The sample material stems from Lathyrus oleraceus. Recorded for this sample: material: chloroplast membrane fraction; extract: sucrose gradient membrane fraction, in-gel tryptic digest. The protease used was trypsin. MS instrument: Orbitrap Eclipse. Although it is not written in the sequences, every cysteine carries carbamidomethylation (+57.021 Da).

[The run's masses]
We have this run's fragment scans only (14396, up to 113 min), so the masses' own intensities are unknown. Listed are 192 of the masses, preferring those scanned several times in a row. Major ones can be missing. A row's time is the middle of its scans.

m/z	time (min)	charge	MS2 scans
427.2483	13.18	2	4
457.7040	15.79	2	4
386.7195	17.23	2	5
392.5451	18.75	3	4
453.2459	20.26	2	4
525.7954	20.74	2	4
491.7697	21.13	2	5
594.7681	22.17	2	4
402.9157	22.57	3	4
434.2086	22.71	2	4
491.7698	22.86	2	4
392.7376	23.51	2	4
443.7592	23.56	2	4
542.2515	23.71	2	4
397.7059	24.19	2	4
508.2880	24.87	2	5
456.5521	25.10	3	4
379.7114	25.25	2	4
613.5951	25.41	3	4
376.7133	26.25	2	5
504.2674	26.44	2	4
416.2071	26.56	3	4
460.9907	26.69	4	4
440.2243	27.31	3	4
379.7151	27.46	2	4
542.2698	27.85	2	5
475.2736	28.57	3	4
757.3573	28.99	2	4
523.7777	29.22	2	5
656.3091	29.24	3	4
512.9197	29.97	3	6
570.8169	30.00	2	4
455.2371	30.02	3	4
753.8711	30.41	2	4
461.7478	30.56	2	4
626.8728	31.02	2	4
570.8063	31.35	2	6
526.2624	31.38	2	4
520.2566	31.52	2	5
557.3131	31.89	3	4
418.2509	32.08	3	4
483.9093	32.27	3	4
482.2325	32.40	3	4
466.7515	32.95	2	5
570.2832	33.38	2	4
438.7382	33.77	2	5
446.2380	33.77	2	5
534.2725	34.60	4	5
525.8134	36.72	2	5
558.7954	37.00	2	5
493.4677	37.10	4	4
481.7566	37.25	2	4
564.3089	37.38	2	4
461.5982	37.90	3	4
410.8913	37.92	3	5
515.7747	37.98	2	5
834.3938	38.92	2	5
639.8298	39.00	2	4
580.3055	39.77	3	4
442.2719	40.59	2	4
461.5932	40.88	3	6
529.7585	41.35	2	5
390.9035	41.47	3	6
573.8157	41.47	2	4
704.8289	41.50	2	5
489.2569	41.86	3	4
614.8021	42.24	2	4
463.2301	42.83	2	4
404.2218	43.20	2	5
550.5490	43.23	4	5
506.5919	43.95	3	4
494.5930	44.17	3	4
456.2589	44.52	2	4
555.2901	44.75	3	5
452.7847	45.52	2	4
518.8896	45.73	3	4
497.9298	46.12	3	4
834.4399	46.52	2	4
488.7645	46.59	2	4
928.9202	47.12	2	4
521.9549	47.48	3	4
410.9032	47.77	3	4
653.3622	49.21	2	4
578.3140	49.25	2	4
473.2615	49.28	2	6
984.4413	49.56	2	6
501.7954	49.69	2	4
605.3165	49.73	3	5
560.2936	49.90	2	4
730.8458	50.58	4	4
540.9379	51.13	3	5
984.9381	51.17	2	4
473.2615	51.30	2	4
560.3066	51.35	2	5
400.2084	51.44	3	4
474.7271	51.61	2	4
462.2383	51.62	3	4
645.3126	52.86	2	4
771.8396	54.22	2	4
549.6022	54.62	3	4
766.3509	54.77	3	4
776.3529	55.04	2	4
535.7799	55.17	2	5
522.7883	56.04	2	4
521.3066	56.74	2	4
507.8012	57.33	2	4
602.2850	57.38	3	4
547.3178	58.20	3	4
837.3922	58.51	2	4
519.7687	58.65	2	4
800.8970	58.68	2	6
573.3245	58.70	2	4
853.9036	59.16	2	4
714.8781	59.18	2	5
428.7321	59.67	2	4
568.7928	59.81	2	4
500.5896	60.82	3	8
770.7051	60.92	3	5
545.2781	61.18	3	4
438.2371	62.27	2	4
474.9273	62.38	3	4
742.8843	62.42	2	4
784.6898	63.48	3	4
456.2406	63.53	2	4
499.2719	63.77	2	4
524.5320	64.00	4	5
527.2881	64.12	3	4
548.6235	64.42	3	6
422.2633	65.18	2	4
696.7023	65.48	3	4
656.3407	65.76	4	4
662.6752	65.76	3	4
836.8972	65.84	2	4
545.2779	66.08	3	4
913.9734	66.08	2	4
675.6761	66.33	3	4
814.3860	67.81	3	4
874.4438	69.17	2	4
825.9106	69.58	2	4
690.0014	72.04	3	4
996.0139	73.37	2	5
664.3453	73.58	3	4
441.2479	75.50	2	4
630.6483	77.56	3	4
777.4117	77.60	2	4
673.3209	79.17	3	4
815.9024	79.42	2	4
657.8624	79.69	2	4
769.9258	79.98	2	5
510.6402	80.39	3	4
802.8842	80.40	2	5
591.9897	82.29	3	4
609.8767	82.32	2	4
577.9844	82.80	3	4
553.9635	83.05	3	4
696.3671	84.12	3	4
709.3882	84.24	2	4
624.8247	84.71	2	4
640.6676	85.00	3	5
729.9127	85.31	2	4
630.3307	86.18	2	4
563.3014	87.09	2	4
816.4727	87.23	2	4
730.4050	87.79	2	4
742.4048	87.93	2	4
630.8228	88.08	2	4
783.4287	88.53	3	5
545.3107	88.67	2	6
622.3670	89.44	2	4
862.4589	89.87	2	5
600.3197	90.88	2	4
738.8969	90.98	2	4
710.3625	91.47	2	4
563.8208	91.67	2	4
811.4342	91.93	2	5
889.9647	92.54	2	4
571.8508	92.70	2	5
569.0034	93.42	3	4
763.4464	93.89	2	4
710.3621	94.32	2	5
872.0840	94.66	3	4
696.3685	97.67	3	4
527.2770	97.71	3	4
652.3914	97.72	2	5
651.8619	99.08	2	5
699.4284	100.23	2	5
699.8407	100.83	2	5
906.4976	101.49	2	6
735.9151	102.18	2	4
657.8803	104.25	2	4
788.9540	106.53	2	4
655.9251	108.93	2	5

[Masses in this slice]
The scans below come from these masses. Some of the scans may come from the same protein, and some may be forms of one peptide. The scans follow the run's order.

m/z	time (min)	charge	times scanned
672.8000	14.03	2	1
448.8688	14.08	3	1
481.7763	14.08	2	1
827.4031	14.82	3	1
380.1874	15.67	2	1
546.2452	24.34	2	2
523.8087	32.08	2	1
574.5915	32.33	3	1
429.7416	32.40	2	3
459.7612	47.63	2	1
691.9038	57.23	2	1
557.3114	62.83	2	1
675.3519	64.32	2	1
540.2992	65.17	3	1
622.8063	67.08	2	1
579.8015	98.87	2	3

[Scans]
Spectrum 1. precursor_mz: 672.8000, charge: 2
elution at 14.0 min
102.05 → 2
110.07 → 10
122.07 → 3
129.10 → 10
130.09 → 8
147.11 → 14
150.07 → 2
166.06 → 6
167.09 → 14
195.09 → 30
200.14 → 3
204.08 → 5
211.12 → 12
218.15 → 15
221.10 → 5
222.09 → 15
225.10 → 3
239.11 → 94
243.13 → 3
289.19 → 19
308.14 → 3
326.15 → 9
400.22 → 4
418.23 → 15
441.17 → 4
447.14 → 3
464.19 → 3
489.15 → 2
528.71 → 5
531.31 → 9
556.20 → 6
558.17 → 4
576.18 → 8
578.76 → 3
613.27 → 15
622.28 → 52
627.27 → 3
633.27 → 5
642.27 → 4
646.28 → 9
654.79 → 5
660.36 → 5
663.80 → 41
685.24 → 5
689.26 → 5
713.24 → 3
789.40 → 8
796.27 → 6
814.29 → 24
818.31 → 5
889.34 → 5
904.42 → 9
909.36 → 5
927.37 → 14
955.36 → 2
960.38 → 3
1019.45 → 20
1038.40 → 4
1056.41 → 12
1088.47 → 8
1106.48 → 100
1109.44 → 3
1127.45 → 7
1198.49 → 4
Putative peptide: THSDDEEIEAAK, near certain, 99%
From: transaldolase (KIW84_042157, A0A9D5AMD5)
Interpreted peaks: 102.05 [imm(E)] | 110.07 [imm(H)] | 129.10 [y1-H2O] | 130.09 [y1-NH3] | 147.11 [y1] | 200.14 [y2-H2O] | 211.12 [a2] | 218.15 [y2] | 221.10 [b2-H2O] | 225.10 [int. HS] | 239.11 [b2] | 243.13 [int. EI] | 289.19 [y3] | 308.14 [b3-H2O] | 326.15 [b3] | 400.22 [y4-H2O] | 418.23 [y4] | 441.17 [b4] | 447.14 [int. SDDE] | 464.19 [b8++] | 489.15 [int. DDEE] | 528.71 [b9++] | 531.31 [y5] | 556.20 [b5] | 613.27 [y11-H2O++] | 622.28 [y11++] | 660.36 [y6] | 663.80 [p-H2O++] | 685.24 [b6] | 789.40 [y7] | 796.27 [b7-H2O] | 814.29 [b7] | 904.42 [y8] | 909.36 [b8-H2O] | 927.37 [b8] | 1019.45 [y9] | 1038.40 [b9-H2O] | 1056.41 [b9] | 1088.47 [y10-H2O] | 1106.48 [y10] | 1109.44 [b10-H2O] | 1127.45 [b10] | 1198.49 [b11]

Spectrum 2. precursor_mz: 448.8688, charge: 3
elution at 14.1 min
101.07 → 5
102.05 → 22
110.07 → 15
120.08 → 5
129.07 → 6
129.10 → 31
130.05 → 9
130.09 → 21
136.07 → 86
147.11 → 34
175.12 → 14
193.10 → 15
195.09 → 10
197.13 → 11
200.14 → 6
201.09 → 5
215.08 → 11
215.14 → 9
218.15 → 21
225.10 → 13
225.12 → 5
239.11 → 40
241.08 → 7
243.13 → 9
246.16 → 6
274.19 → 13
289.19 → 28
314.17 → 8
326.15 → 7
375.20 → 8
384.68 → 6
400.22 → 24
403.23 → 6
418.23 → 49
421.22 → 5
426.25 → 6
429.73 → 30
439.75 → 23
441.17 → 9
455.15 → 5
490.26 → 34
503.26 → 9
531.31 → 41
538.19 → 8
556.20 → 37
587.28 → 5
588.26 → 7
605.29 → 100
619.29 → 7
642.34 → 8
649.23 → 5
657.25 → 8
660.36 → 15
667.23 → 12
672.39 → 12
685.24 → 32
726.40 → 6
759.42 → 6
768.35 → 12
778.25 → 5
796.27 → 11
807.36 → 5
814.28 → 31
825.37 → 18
The same neutral mass as scan 1, in a different charge state and at about the same time. Shared peaks include scan 1's b6, b7, y1, y2, y3, y4, y5 and y6.
Putative peptide: THSDDEEIEAAK, near certain, 99%
From: transaldolase (KIW84_042157, A0A9D5AMD5)
Interpreted peaks: 102.05 [imm(E)] | 110.07 [imm(H)] | 129.10 [y1-H2O] | 130.09 [y1-NH3] | 147.11 [y1] | 200.14 [y2-H2O] | 201.09 [int. EA] | 215.14 [int. EI-CO] | 218.15 [y2] | 225.10 [int. HS] | 225.12 [int. EI-H2O] | 239.11 [b2] | 243.13 [int. EI] | 289.19 [y3] | 314.17 [int. IEA] | 326.15 [b3] | 400.22 [y4-H2O] | 418.23 [y4] | 441.17 [b4] | 455.15 [int. HSDD] | 531.31 [y5] | 538.19 [b5-H2O] | 556.20 [b5] | 642.34 [y6-H2O] | 657.25 [a6] | 660.36 [y6] | 667.23 [b6-H2O] | 685.24 [b6] | 796.27 [b7-H2O] | 814.28 [b7]

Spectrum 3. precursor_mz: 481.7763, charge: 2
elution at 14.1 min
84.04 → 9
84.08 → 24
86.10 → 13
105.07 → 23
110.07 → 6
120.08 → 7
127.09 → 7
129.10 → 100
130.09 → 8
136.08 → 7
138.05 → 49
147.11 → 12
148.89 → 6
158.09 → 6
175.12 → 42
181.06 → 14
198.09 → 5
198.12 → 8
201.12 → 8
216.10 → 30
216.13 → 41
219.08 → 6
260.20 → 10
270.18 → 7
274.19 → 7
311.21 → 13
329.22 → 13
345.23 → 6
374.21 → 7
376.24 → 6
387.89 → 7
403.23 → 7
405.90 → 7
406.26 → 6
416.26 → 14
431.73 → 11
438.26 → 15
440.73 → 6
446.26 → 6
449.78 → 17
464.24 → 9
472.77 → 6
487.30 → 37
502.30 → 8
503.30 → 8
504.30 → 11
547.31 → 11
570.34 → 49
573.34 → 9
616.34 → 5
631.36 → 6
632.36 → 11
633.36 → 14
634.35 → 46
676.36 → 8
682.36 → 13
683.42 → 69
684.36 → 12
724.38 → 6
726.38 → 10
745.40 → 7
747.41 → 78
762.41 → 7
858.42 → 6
Putative peptide: SKLM[Oxidation]AAAVR, near certain, 99%
From: transaldolase (KIW84_042157, A0A9D5AMD5)
Interpreted peaks: 84.08 [imm(K-NH3)] | 86.10 [imm(L/I)] | 158.09 [y1-NH3] | 175.12 [y1] | 198.12 [b2-H2O] | 216.13 [b2] | 274.19 [y2] | 311.21 [b3-H2O] | 329.22 [b3] | 345.23 [y3] | 374.21 [y7++] | 406.26 [y8-CH4SO++] | 416.26 [y4] | 438.26 [y8++] | 449.78 [p-CH4SO++] | 472.77 [p-H2O++] | 487.30 [y5] | 570.34 [y6-CH4SO] | 683.42 [y7-CH4SO]

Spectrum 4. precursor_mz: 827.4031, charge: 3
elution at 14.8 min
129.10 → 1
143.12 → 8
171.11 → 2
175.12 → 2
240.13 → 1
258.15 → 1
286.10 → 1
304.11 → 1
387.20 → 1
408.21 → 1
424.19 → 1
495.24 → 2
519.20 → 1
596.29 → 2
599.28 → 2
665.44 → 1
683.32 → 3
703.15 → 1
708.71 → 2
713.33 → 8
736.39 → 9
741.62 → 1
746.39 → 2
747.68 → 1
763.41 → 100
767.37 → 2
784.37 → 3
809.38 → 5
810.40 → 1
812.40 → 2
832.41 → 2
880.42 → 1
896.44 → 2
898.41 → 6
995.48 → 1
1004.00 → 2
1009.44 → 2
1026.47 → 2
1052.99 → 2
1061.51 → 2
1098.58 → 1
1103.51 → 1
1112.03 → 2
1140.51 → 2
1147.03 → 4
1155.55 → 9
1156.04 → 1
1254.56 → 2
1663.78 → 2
Putative peptide: AVSTDSQKPLAQNNQNTSTSSSSK, near certain, 99%
From: NAD(P)-binding domain-containing protein (KIW84_022209, A0A9D4YBX7)
Interpreted peaks: 129.10 [y1-H2O] | 143.12 [a2] | 171.11 [b2] | 240.13 [b3-H2O] | 258.15 [b3] | 286.10 [int. STD-H2O] | 304.11 [int. STD] | 408.21 [y4] | 495.24 [y5] | 596.29 [y6] | 683.32 [y7] | 784.37 [y8] | 832.41 [y16++] | 896.44 [y17++] | 898.41 [y9] | 995.48 [y19-NH3++] | 1004.00 [y19++] | 1009.44 [y10-NH3] | 1026.47 [y10] | 1052.99 [y20-NH3++] | 1061.51 [y20++] | 1098.58 [b11] | 1103.51 [y21-NH3++] | 1112.03 [y21++] | 1140.51 [y11] | 1147.03 [y22-NH3++] | 1155.55 [y22++] | 1254.56 [y12] | 1663.78 [y16]

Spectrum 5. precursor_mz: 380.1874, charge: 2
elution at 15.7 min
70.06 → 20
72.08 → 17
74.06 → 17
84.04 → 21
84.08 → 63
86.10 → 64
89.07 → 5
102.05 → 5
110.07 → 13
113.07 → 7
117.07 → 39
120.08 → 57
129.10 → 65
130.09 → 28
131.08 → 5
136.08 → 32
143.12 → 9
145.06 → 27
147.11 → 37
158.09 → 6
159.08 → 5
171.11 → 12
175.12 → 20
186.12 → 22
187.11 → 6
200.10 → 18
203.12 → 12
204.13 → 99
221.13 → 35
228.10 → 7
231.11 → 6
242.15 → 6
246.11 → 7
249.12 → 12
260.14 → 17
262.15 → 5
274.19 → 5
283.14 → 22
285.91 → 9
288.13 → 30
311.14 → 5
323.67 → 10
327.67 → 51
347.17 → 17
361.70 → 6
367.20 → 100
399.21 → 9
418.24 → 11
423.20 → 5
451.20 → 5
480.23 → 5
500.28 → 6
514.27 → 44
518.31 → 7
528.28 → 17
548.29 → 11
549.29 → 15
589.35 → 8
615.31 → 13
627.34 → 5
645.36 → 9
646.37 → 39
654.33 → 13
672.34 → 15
Putative peptide: SGTFYGK, near certain, 99%
From: Ribulose bisphosphate carboxylase/oxygenase activase, chloroplastic (KIW84_021309, A0A9D4Y8Q1)
Interpreted peaks: 74.06 [imm(T)] | 84.08 [imm(K-NH3)] | 117.07 [a2] | 120.08 [imm(F)] | 129.10 [y1-H2O] | 130.09 [y1-NH3] | 131.08 [int. GT-CO] | 136.08 [imm(Y)] | 145.06 [b2] | 147.11 [y1] | 159.08 [int. GT] | 186.12 [y2-H2O] | 187.11 [y2-NH3] | 204.13 [y2] | 228.10 [b3-H2O] | 246.11 [b3] | 249.12 [y4-NH3++] | 283.14 [int. FY-CO] | 311.14 [int. FY] | 327.67 [y6-H2O++] | 367.20 [y3] | 514.27 [y4] | 615.31 [y5] | 654.33 [y6-H2O] | 672.34 [y6]

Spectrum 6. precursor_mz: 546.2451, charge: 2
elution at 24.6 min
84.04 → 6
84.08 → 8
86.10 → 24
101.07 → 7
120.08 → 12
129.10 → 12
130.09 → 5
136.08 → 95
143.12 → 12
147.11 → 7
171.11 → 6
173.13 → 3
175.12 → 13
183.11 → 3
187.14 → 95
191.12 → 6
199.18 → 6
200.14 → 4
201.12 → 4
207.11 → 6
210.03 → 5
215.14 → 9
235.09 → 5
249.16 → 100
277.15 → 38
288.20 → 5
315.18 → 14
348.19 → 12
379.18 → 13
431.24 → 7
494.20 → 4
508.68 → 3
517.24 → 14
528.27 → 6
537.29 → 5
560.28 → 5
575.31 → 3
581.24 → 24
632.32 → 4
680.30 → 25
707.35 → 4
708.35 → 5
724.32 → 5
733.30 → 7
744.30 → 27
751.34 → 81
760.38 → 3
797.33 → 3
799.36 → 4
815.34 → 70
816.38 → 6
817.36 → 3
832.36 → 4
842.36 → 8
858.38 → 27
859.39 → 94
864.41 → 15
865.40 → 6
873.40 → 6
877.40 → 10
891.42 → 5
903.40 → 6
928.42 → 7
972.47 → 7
Putative peptide: YLAYSDGM[Oxidation]R, near certain, 99%
From: Bifunctional nuclease 1 (KIW84_050521, A0A9D5ACI1)
Interpreted peaks: 86.10 [imm(L/I)] | 136.08 [imm(Y)] | 175.12 [y1] | 249.16 [a2] | 277.15 [b2] | 315.18 [y3-CH4SO] | 348.19 [b3] | 379.18 [y3] | 494.20 [y4] | 517.24 [y5-CH4SO] | 581.24 [y5] | 680.30 [y6-CH4SO] | 744.30 [y6] | 751.34 [y7-CH4SO] | 797.33 [y7-H2O] | 815.34 [y7] | 928.42 [y8]

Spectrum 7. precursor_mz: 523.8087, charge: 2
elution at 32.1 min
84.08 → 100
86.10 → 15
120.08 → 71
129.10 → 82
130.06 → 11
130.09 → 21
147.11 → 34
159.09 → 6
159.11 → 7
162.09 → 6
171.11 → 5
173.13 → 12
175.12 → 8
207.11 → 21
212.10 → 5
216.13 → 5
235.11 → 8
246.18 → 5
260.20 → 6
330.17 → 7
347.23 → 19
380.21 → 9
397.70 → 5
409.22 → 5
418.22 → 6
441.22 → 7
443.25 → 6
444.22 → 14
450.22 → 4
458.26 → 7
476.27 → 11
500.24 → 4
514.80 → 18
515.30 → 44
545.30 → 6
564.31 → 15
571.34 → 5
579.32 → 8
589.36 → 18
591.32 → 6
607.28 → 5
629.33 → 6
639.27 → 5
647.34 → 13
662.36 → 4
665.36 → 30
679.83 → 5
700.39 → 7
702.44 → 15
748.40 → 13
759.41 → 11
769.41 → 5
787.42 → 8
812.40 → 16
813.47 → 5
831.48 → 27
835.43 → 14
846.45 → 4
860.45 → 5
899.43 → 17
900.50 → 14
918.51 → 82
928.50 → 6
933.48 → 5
Putative peptide: KSEILESLK, near certain, 99%
From: EF-hand domain-containing protein (KIW84_065015, A0A9D4WFK9)
Interpreted peaks: 84.08 [imm(K-NH3)] | 86.10 [imm(L/I)] | 129.10 [y1-H2O] | 130.09 [y1-NH3] | 147.11 [y1] | 216.13 [b2] | 260.20 [y2] | 330.17 [int. SEI] | 347.23 [y3] | 443.25 [int. SEIL] | 458.26 [b4] | 476.27 [y4] | 514.80 [p-H2O++] | 515.30 [p-NH3++] | 571.34 [b5] | 589.36 [y5] | 700.39 [b6] | 702.44 [y6] | 769.41 [b7-H2O] | 787.42 [b7] | 813.47 [y7-H2O] | 831.48 [y7] | 900.50 [b8] | 918.51 [y8]
Likely co-fragmented peptide: FSM[Oxidation]TGNFVK (2+, m/z 523.75): 235.11 [b2] | 246.18 [y2] | 564.31 [y5] | 665.36 [y6] | 812.40 [y7] | 899.43 [y8]

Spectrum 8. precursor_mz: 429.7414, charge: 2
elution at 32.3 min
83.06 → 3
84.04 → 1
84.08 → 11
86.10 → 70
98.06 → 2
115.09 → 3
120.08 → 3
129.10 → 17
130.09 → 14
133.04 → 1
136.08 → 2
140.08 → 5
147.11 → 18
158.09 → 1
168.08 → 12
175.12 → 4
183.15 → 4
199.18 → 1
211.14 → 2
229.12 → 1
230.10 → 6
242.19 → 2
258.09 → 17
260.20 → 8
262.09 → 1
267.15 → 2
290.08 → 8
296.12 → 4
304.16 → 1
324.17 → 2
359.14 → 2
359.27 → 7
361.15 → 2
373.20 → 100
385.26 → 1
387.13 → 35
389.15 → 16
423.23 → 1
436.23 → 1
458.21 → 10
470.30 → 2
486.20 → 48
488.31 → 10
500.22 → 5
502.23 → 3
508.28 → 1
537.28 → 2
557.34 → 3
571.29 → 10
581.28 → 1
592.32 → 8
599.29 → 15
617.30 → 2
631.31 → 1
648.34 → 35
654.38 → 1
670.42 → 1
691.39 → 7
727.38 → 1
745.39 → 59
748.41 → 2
Putative peptide: IPCEVLK, near certain, 99%
From: EF-hand domain-containing protein (KIW84_065015, A0A9D4WFK9)
Interpreted peaks: 84.04 [imm(E-H2O)] | 84.08 [imm(K-NH3)] | 86.10 [imm(L/I)] | 129.10 [y1-H2O] | 130.09 [y1-NH3] | 133.04 [imm(C(cam))] | 147.11 [y1] | 183.15 [a2] | 211.14 [b2] | 229.12 [int. EV] | 230.10 [int. PC-CO] | 242.19 [y2-H2O] | 258.09 [int. PC] | 260.20 [y2] | 262.09 [int. CE-CO] | 290.08 [int. CE] | 359.27 [y3] | 373.20 [y6++] | 387.13 [int. PCE] | 389.15 [int. CEV] | 470.30 [y4-H2O] | 486.20 [int. PCEV] | 488.31 [y4] | 500.22 [b4] | 502.23 [int. CEVL] | 571.29 [a5] | 581.28 [b5-H2O] | 599.29 [b5] | 631.31 [y5-NH3] | 648.34 [y5] | 727.38 [y6-H2O] | 745.39 [y6]

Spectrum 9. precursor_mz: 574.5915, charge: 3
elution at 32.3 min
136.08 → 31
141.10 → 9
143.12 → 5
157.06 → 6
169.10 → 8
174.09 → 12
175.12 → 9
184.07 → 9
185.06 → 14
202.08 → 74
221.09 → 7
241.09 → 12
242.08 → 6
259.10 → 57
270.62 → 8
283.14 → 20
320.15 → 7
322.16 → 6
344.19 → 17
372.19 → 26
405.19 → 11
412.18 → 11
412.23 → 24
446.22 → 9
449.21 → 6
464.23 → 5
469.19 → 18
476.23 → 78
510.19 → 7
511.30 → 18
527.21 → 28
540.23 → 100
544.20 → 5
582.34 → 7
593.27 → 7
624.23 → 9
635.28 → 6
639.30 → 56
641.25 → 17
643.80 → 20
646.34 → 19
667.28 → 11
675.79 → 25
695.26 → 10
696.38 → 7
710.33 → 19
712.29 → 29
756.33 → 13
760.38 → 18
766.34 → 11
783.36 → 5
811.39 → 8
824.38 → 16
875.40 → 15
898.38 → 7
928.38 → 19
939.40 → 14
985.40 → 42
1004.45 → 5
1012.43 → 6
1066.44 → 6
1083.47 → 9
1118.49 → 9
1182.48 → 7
Putative peptide: NSGLPANEDNAVAM[Oxidation]M[Oxidation]R, near certain, 99%
From: EF-hand domain-containing protein (KIW84_065015, A0A9D4WFK9)
Interpreted peaks: 141.10 [int. PA-CO] | 169.10 [int. PA] | 174.09 [a2] | 175.12 [y1] | 184.07 [b2-H2O] | 185.06 [b2-NH3] | 202.08 [b2] | 241.09 [b3-H2O] | 242.08 [b3-NH3] | 259.10 [b3] | 270.62 [y4++] | 283.14 [int. PAN] | 320.15 [y5++] | 322.16 [y2] | 344.19 [a4] | 372.19 [b4] | 405.19 [y3-CH4SO] | 412.18 [int. PANE] | 469.19 [y3] | 476.23 [y4-CH4SO] | 527.21 [int. PANED] | 540.23 [y4] | 639.30 [y5] | 641.25 [int. PANEDN] | 643.80 [y12-CH4SO++] | 646.34 [y6-CH4SO] | 667.28 [y12-NH3++] | 675.79 [y12++] | 710.33 [y6] | 760.38 [y7-CH4SO] | 766.34 [b8-NH3] | 783.36 [b8] | 824.38 [y7] | 875.40 [y8-CH4SO] | 898.38 [b9] | 939.40 [y8] | 1004.45 [y9-CH4SO] | 1012.43 [b10] | 1066.44 [b11-NH3] | 1083.47 [b11] | 1118.49 [y10-CH4SO] | 1182.48 [y10]

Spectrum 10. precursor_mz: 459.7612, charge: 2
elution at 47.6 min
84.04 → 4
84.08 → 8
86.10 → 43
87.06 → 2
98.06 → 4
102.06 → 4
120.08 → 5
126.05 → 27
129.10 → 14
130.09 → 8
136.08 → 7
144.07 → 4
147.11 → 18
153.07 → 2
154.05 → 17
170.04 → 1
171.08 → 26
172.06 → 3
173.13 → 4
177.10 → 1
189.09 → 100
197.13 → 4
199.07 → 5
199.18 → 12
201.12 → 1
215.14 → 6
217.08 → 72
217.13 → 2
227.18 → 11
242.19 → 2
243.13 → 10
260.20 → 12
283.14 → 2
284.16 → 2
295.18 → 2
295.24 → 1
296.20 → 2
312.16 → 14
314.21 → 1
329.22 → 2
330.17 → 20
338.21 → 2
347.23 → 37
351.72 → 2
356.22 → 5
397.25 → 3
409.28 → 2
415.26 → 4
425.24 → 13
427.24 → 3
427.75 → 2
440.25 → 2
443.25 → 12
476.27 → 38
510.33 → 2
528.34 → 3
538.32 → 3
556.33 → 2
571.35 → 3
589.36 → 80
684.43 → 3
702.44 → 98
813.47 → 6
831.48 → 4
Against scan 7, the neutral mass is about 128.10 Da lighter. Recurring here: scan 7's y1, y2, y3, y4, y5, y6 and y7. Moved by the same mass: scan 7's b4 to 330.17 (b3 here), b5 to 443.25 (b4 here).
Putative peptide: SEILESLK, near certain, 99%
From: EF-hand domain-containing protein (KIW84_065015, A0A9D4WFK9)
Interpreted peaks: 84.04 [imm(E-H2O)] | 84.08 [imm(K-NH3)] | 86.10 [imm(L/I)] | 102.06 [imm(E)] | 129.10 [y1-H2O] | 130.09 [y1-NH3] | 147.11 [y1] | 173.13 [int. SL-CO] | 189.09 [a2] | 199.07 [b2-H2O] | 199.18 [int. IL-CO] | 201.12 [int. SL] | 215.14 [int. EI-CO] | 217.08 [b2] | 227.18 [int. IL] | 242.19 [y2-H2O] | 243.13 [int. EI] | 260.20 [y2] | 295.18 [y5++] | 312.16 [b3-H2O] | 329.22 [y3-H2O] | 330.17 [b3] | 338.21 [int. EIL-H2O] | 347.23 [y3] | 351.72 [y6++] | 356.22 [int. EIL] | 415.26 [a4] | 425.24 [b4-H2O] | 443.25 [b4] | 476.27 [y4] | 571.35 [y5-H2O] | 589.36 [y5] | 684.43 [y6-H2O] | 702.44 [y6] | 813.47 [y7-H2O] | 831.48 [y7]

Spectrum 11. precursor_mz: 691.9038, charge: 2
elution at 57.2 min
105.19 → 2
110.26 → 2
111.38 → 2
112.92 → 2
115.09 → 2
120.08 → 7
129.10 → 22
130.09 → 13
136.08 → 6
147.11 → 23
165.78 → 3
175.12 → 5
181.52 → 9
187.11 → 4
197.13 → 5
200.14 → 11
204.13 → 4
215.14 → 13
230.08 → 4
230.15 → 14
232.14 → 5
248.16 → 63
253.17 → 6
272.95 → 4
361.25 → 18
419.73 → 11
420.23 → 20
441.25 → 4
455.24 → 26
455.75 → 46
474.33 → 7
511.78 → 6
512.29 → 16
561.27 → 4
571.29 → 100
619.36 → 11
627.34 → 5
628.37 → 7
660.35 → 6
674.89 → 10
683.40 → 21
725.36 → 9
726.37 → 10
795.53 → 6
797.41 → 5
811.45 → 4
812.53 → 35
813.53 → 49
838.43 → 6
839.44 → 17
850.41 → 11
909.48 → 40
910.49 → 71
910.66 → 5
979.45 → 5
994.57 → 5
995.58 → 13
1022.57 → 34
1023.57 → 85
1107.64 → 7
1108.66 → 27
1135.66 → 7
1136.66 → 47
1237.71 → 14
Putative peptide: LRGEDPGLALITK, near certain, 99%
From: transaldolase (KIW84_042157, A0A9D5AMD5)
Interpreted peaks: 129.10 [y1-H2O] | 130.09 [y1-NH3] | 147.11 [y1] | 197.13 [int. IT-H2O] | 215.14 [int. IT] | 230.15 [y2-H2O] | 248.16 [y2] | 253.17 [b2-NH3] | 361.25 [y3] | 419.73 [b8++] | 455.24 [b9++] | 474.33 [y4] | 511.78 [b10++] | 571.29 [b5] | 683.40 [p-NH3++] | 725.36 [b7] | 812.53 [y8] | 838.43 [b8] | 909.48 [b9] | 994.57 [a10] | 1022.57 [b10] | 1135.66 [b11]

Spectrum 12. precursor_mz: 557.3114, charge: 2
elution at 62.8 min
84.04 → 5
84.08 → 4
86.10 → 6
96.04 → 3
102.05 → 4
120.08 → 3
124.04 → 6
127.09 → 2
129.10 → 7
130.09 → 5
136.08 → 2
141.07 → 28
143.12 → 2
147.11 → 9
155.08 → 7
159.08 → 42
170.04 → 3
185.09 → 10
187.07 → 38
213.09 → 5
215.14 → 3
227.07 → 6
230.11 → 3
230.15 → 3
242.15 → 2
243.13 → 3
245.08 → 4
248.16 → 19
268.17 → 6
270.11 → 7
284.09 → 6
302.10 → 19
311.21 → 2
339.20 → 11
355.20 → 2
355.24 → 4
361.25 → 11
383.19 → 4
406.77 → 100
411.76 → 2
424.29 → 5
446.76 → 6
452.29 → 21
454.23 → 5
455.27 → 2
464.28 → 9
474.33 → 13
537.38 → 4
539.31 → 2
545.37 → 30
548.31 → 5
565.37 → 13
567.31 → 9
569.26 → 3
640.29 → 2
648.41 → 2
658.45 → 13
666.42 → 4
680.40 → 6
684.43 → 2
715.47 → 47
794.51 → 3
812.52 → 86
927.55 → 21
Compared with scan 11, the neutral mass is about 269.18 Da lighter. The peaks in common include scan 11's y1, y2, y3, y4 and y8. Moved by the same mass: that scan's b5 to 302.10 (b3 here), b8 to 569.26 (b6 here), b9 to 640.29 (b7 here).
Putative peptide: GEDPGLALITK, near certain, 99%
From: transaldolase (KIW84_042157, A0A9D5AMD5)
Interpreted peaks: 84.04 [imm(E-H2O)] | 84.08 [imm(K-NH3)] | 86.10 [imm(L/I)] | 102.05 [imm(E)] | 127.09 [int. PG-CO] | 129.10 [y1-H2O] | 130.09 [y1-NH3] | 147.11 [y1] | 155.08 [int. PG] | 159.08 [a2] | 185.09 [int. DP-CO] | 187.07 [b2] | 213.09 [int. DP] | 215.14 [int. IT] | 227.07 [int. ED-H2O] | 230.15 [y2-H2O] | 242.15 [int. GLA] | 245.08 [int. ED] | 248.16 [y2] | 268.17 [int. PGL] | 270.11 [int. DPG] | 284.09 [b3-H2O] | 302.10 [b3] | 339.20 [int. PGLA] | 355.24 [int. GLAL] | 361.25 [y3] | 383.19 [int. DPGL] | 406.77 [y8++] | 452.29 [int. PGLAL] | 455.27 [y9-H2O++] | 464.28 [y9++] | 474.33 [y4] | 545.37 [y5] | 548.31 [p-H2O++] | 565.37 [int. PGLALI] | 569.26 [b6] | 640.29 [b7] | 658.45 [y6] | 715.47 [y7] | 794.51 [y8-H2O] | 812.52 [y8] | 927.55 [y9]

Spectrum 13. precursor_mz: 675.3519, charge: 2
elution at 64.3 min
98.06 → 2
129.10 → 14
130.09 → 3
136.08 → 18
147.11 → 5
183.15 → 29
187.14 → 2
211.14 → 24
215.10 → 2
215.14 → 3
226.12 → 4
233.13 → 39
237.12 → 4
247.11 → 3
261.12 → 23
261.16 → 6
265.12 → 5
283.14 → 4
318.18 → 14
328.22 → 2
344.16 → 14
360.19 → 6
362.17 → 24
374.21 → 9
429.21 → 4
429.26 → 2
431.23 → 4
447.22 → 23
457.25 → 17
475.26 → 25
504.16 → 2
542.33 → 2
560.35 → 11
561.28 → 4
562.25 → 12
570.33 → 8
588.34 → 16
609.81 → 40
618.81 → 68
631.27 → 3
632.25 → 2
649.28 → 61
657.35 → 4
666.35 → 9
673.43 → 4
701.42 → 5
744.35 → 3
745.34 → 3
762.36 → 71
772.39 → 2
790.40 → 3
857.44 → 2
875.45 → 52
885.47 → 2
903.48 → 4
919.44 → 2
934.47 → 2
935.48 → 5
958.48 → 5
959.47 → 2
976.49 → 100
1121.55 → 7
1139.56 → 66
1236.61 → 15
Putative peptide: LPYTLLSDEGNK, near certain, 99%
From: Peroxiredoxin Q, chloroplastic (KIW84_040684, A0A9D5AKE0)
Interpreted peaks: 129.10 [y1-H2O] | 130.09 [y1-NH3] | 136.08 [imm(Y)] | 147.11 [y1] | 183.15 [a2] | 187.14 [int. TL-CO] | 211.14 [b2] | 215.14 [int. TL] | 233.13 [int. PY-CO] | 237.12 [int. YT-CO] | 247.11 [int. YT-H2O] | 261.12 [int. PY] | 261.16 [y2] | 265.12 [int. YT] | 318.18 [y3] | 328.22 [int. TLL] | 344.16 [int. PYT-H2O] | 362.17 [int. PYT] | 374.21 [b3] | 429.21 [y4-H2O] | 447.22 [y4] | 457.25 [b4-H2O] | 475.26 [b4] | 560.35 [a5] | 561.28 [y10-H2O++] | 562.25 [y5] | 570.33 [b5-H2O] | 588.34 [b5] | 609.81 [y11-H2O++] | 618.81 [y11++] | 631.27 [y6-H2O] | 632.25 [y6-NH3] | 649.28 [y6] | 666.35 [p-H2O++] | 673.43 [a6] | 701.42 [b6] | 744.35 [y7-H2O] | 745.34 [y7-NH3] | 762.36 [y7] | 857.44 [y8-H2O] | 875.45 [y8] | 885.47 [b8-H2O] | 903.48 [b8] | 958.48 [y9-H2O] | 959.47 [y9-NH3] | 976.49 [y9] | 1121.55 [y10-H2O] | 1139.56 [y10] | 1236.61 [y11]

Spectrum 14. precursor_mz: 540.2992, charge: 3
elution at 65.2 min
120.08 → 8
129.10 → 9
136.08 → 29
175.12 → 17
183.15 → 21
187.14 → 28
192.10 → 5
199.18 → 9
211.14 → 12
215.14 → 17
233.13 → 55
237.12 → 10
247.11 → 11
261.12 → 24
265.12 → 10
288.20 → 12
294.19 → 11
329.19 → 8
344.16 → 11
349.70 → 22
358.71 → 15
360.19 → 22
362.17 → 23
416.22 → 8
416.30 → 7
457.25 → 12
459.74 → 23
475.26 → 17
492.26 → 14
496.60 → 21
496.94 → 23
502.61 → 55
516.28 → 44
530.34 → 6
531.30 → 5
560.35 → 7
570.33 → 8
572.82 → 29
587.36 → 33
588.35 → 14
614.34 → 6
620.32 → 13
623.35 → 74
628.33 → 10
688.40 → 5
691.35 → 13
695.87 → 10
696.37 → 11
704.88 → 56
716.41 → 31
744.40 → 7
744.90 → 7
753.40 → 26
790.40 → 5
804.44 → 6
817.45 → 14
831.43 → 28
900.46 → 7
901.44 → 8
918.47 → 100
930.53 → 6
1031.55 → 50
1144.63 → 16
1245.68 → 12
Relative to scan 13, the neutral mass is about 269.19 Da heavier. Shared peaks include that scan's b2 and b4. Moved by the same mass: that scan's y1 to 416.30 (y3 here), y2 to 530.34 (y4 here), y3 to 587.36 (y5 here), y4 to 716.41 (y6 here), y5 to 831.43 (y7 here).
Putative peptide: LPYTLLSDEGNKIR, near certain, 99%
From: Peroxiredoxin Q, chloroplastic (KIW84_040684, A0A9D5AKE0)
Interpreted peaks: 136.08 [imm(Y)] | 175.12 [y1] | 183.15 [a2] | 187.14 [int. TL-CO] | 211.14 [b2] | 215.14 [int. TL] | 233.13 [int. PY-CO] | 237.12 [int. YT-CO] | 247.11 [int. YT-H2O] | 261.12 [int. PY] | 265.12 [int. YT] | 288.20 [y2] | 294.19 [y5++] | 344.16 [int. PYT-H2O] | 349.70 [y6-H2O++] | 358.71 [y6++] | 362.17 [int. PYT] | 416.22 [y7++] | 416.30 [y3] | 457.25 [b4-H2O] | 459.74 [y8++] | 475.26 [b4] | 502.61 [y13+++] | 516.28 [y9++] | 530.34 [y4] | 570.33 [b5-H2O] | 572.82 [y10++] | 587.36 [y5] | 614.34 [y11-H2O++] | 623.35 [y11++] | 695.87 [y12-H2O++] | 696.37 [y12-H2O++ M+1] | 704.88 [y12++] | 716.41 [y6] | 744.40 [y13-H2O++] | 744.90 [y13-H2O++ M+1] | 753.40 [y13++] | 831.43 [y7] | 900.46 [y8-H2O] | 901.44 [y8-NH3] | 918.47 [y8] | 1031.55 [y9] | 1144.63 [y10] | 1245.68 [y11]
Likely co-fragmented peptide: KPLTTFELAQYGPR (3+, m/z 540.96): 329.19 [y3] | 492.26 [y4] | 620.32 [y5] | 691.35 [y6] | 804.44 [y7] | 817.45 [b7] | 930.53 [b8]

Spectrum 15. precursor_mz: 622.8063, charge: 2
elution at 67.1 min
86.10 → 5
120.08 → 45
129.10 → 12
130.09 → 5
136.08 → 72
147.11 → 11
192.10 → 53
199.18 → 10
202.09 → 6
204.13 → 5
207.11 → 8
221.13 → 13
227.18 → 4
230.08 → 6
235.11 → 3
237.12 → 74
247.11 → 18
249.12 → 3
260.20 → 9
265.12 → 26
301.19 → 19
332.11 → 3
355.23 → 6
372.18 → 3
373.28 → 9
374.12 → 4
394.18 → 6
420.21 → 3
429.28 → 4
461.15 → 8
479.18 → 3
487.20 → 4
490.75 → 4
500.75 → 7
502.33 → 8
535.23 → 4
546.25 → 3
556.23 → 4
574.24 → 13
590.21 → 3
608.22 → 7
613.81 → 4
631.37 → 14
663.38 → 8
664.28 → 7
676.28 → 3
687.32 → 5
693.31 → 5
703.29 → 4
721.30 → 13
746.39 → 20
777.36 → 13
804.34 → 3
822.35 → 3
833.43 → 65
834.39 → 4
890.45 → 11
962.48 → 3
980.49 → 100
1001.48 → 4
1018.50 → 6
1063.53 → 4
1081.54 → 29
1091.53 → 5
Putative peptide: YTFSDEELIK, near certain, 99%
From: transaldolase (KIW84_042157, A0A9D5AMD5)
Interpreted peaks: 86.10 [imm(L/I)] | 120.08 [imm(F)] | 129.10 [y1-H2O] | 130.09 [y1-NH3] | 136.08 [imm(Y)] | 147.11 [y1] | 199.18 [int. LI-CO] | 207.11 [int. FS-CO] | 221.13 [int. TF-CO] | 227.18 [int. LI] | 235.11 [int. FS] | 237.12 [a2] | 247.11 [b2-H2O] | 249.12 [int. TF] | 260.20 [y2] | 265.12 [b2] | 372.18 [int. EEL] | 373.28 [y3] | 374.12 [int. DEE] | 394.18 [b3-H2O] | 461.15 [int. SDEE] | 479.18 [int. FSDE] | 487.20 [int. DEEL] | 490.75 [y8++] | 502.33 [y4] | 613.81 [p-H2O++] | 631.37 [y5] | 746.39 [y6] | 833.43 [y7] | 962.48 [y8-H2O] | 980.49 [y8] | 1063.53 [y9-H2O] | 1081.54 [y9]

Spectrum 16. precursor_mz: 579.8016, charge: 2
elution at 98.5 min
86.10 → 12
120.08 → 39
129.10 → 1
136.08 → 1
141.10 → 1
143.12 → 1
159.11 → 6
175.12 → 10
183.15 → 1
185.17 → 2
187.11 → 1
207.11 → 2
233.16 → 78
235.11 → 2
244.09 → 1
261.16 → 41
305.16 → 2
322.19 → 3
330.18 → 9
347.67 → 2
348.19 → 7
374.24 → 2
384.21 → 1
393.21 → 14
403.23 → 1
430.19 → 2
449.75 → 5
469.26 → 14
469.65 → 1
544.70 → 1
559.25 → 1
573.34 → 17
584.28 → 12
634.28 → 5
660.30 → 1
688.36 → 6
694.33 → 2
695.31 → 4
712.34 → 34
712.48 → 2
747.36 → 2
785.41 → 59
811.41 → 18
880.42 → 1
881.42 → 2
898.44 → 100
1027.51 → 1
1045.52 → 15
Putative peptide: LFSVQDFFR, near certain, 99%
From: EF-hand domain-containing protein (KIW84_065015, A0A9D4WFK9)
Interpreted peaks: 86.10 [imm(L/I)] | 120.08 [imm(F)] | 159.11 [int. SV-CO] | 175.12 [y1] | 187.11 [int. SV] | 207.11 [int. FS-CO] | 233.16 [a2] | 235.11 [int. FS] | 244.09 [int. QD] | 261.16 [b2] | 305.16 [y2-NH3] | 322.19 [y2] | 330.18 [b3-H2O] | 347.67 [y5-H2O++] | 348.19 [b3] | 430.19 [int. SVQD] | 469.26 [y3] | 584.28 [y4] | 694.33 [y5-H2O] | 695.31 [y5-NH3] | 712.34 [y5] | 811.41 [y6] | 881.42 [y7-NH3] | 898.44 [y7] | 1045.52 [y8]
Likely co-fragmented peptide: IFLPDGLLDR (2+, m/z 579.83): 374.24 [b3] | 403.23 [y3] | 573.34 [y5] | 688.36 [y6] | 785.41 [y7]

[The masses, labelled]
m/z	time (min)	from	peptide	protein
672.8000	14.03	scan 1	THSDDEEIEAAK	transaldolase (A0A9D5AMD5)
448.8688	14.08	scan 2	THSDDEEIEAAK	transaldolase (A0A9D5AMD5)
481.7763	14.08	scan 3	SKLM[Oxidation]AAAVR	transaldolase (A0A9D5AMD5)
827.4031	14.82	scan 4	AVSTDSQKPLAQNNQNTSTSSSSK	NAD(P)-binding domain-containing protein (A0A9D4YBX7)
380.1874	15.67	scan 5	SGTFYGK	Ribulose bisphosphate carboxylase/oxygenase activase, chloroplastic (A0A9D4Y8Q1)
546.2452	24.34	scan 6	YLAYSDGM[Oxidation]R	Bifunctional nuclease 1 (A0A9D5ACI1)
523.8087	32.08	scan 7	KSEILESLK	EF-hand domain-containing protein (A0A9D4WFK9)
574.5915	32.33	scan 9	NSGLPANEDNAVAM[Oxidation]M[Oxidation]R	EF-hand domain-containing protein (A0A9D4WFK9)
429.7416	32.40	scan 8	IPCEVLK	EF-hand domain-containing protein (A0A9D4WFK9)
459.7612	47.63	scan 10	SEILESLK	EF-hand domain-containing protein (A0A9D4WFK9)
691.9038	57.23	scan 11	LRGEDPGLALITK	transaldolase (A0A9D5AMD5)
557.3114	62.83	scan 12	GEDPGLALITK	transaldolase (A0A9D5AMD5)
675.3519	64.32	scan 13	LPYTLLSDEGNK	Peroxiredoxin Q, chloroplastic (A0A9D5AKE0)
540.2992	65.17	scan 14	LPYTLLSDEGNKIR	Peroxiredoxin Q, chloroplastic (A0A9D5AKE0)
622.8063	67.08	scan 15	YTFSDEELIK	transaldolase (A0A9D5AMD5)
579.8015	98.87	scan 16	LFSVQDFFR	EF-hand domain-containing protein (A0A9D4WFK9)

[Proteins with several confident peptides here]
- Scans 1, 2, 3, 11, 12 and 15: 5 peptides of transaldolase (KIW84_042157, A0A9D5AMD5). These scans cover residues 250-274, 286-294 and 343-352 of its 397 residues.
- Scans 7, 8, 9, 10 and 16: 5 peptides of EF-hand domain-containing protein (KIW84_065015, A0A9D4WFK9). These scans cover residues 348-356, 445-469 and 632-638 of its 799 residues.
- Scans 13 and 14: 2 peptides of Peroxiredoxin Q, chloroplastic (KIW84_040684, A0A9D5AKE0). These scans cover residues 159-172 of its 223 residues.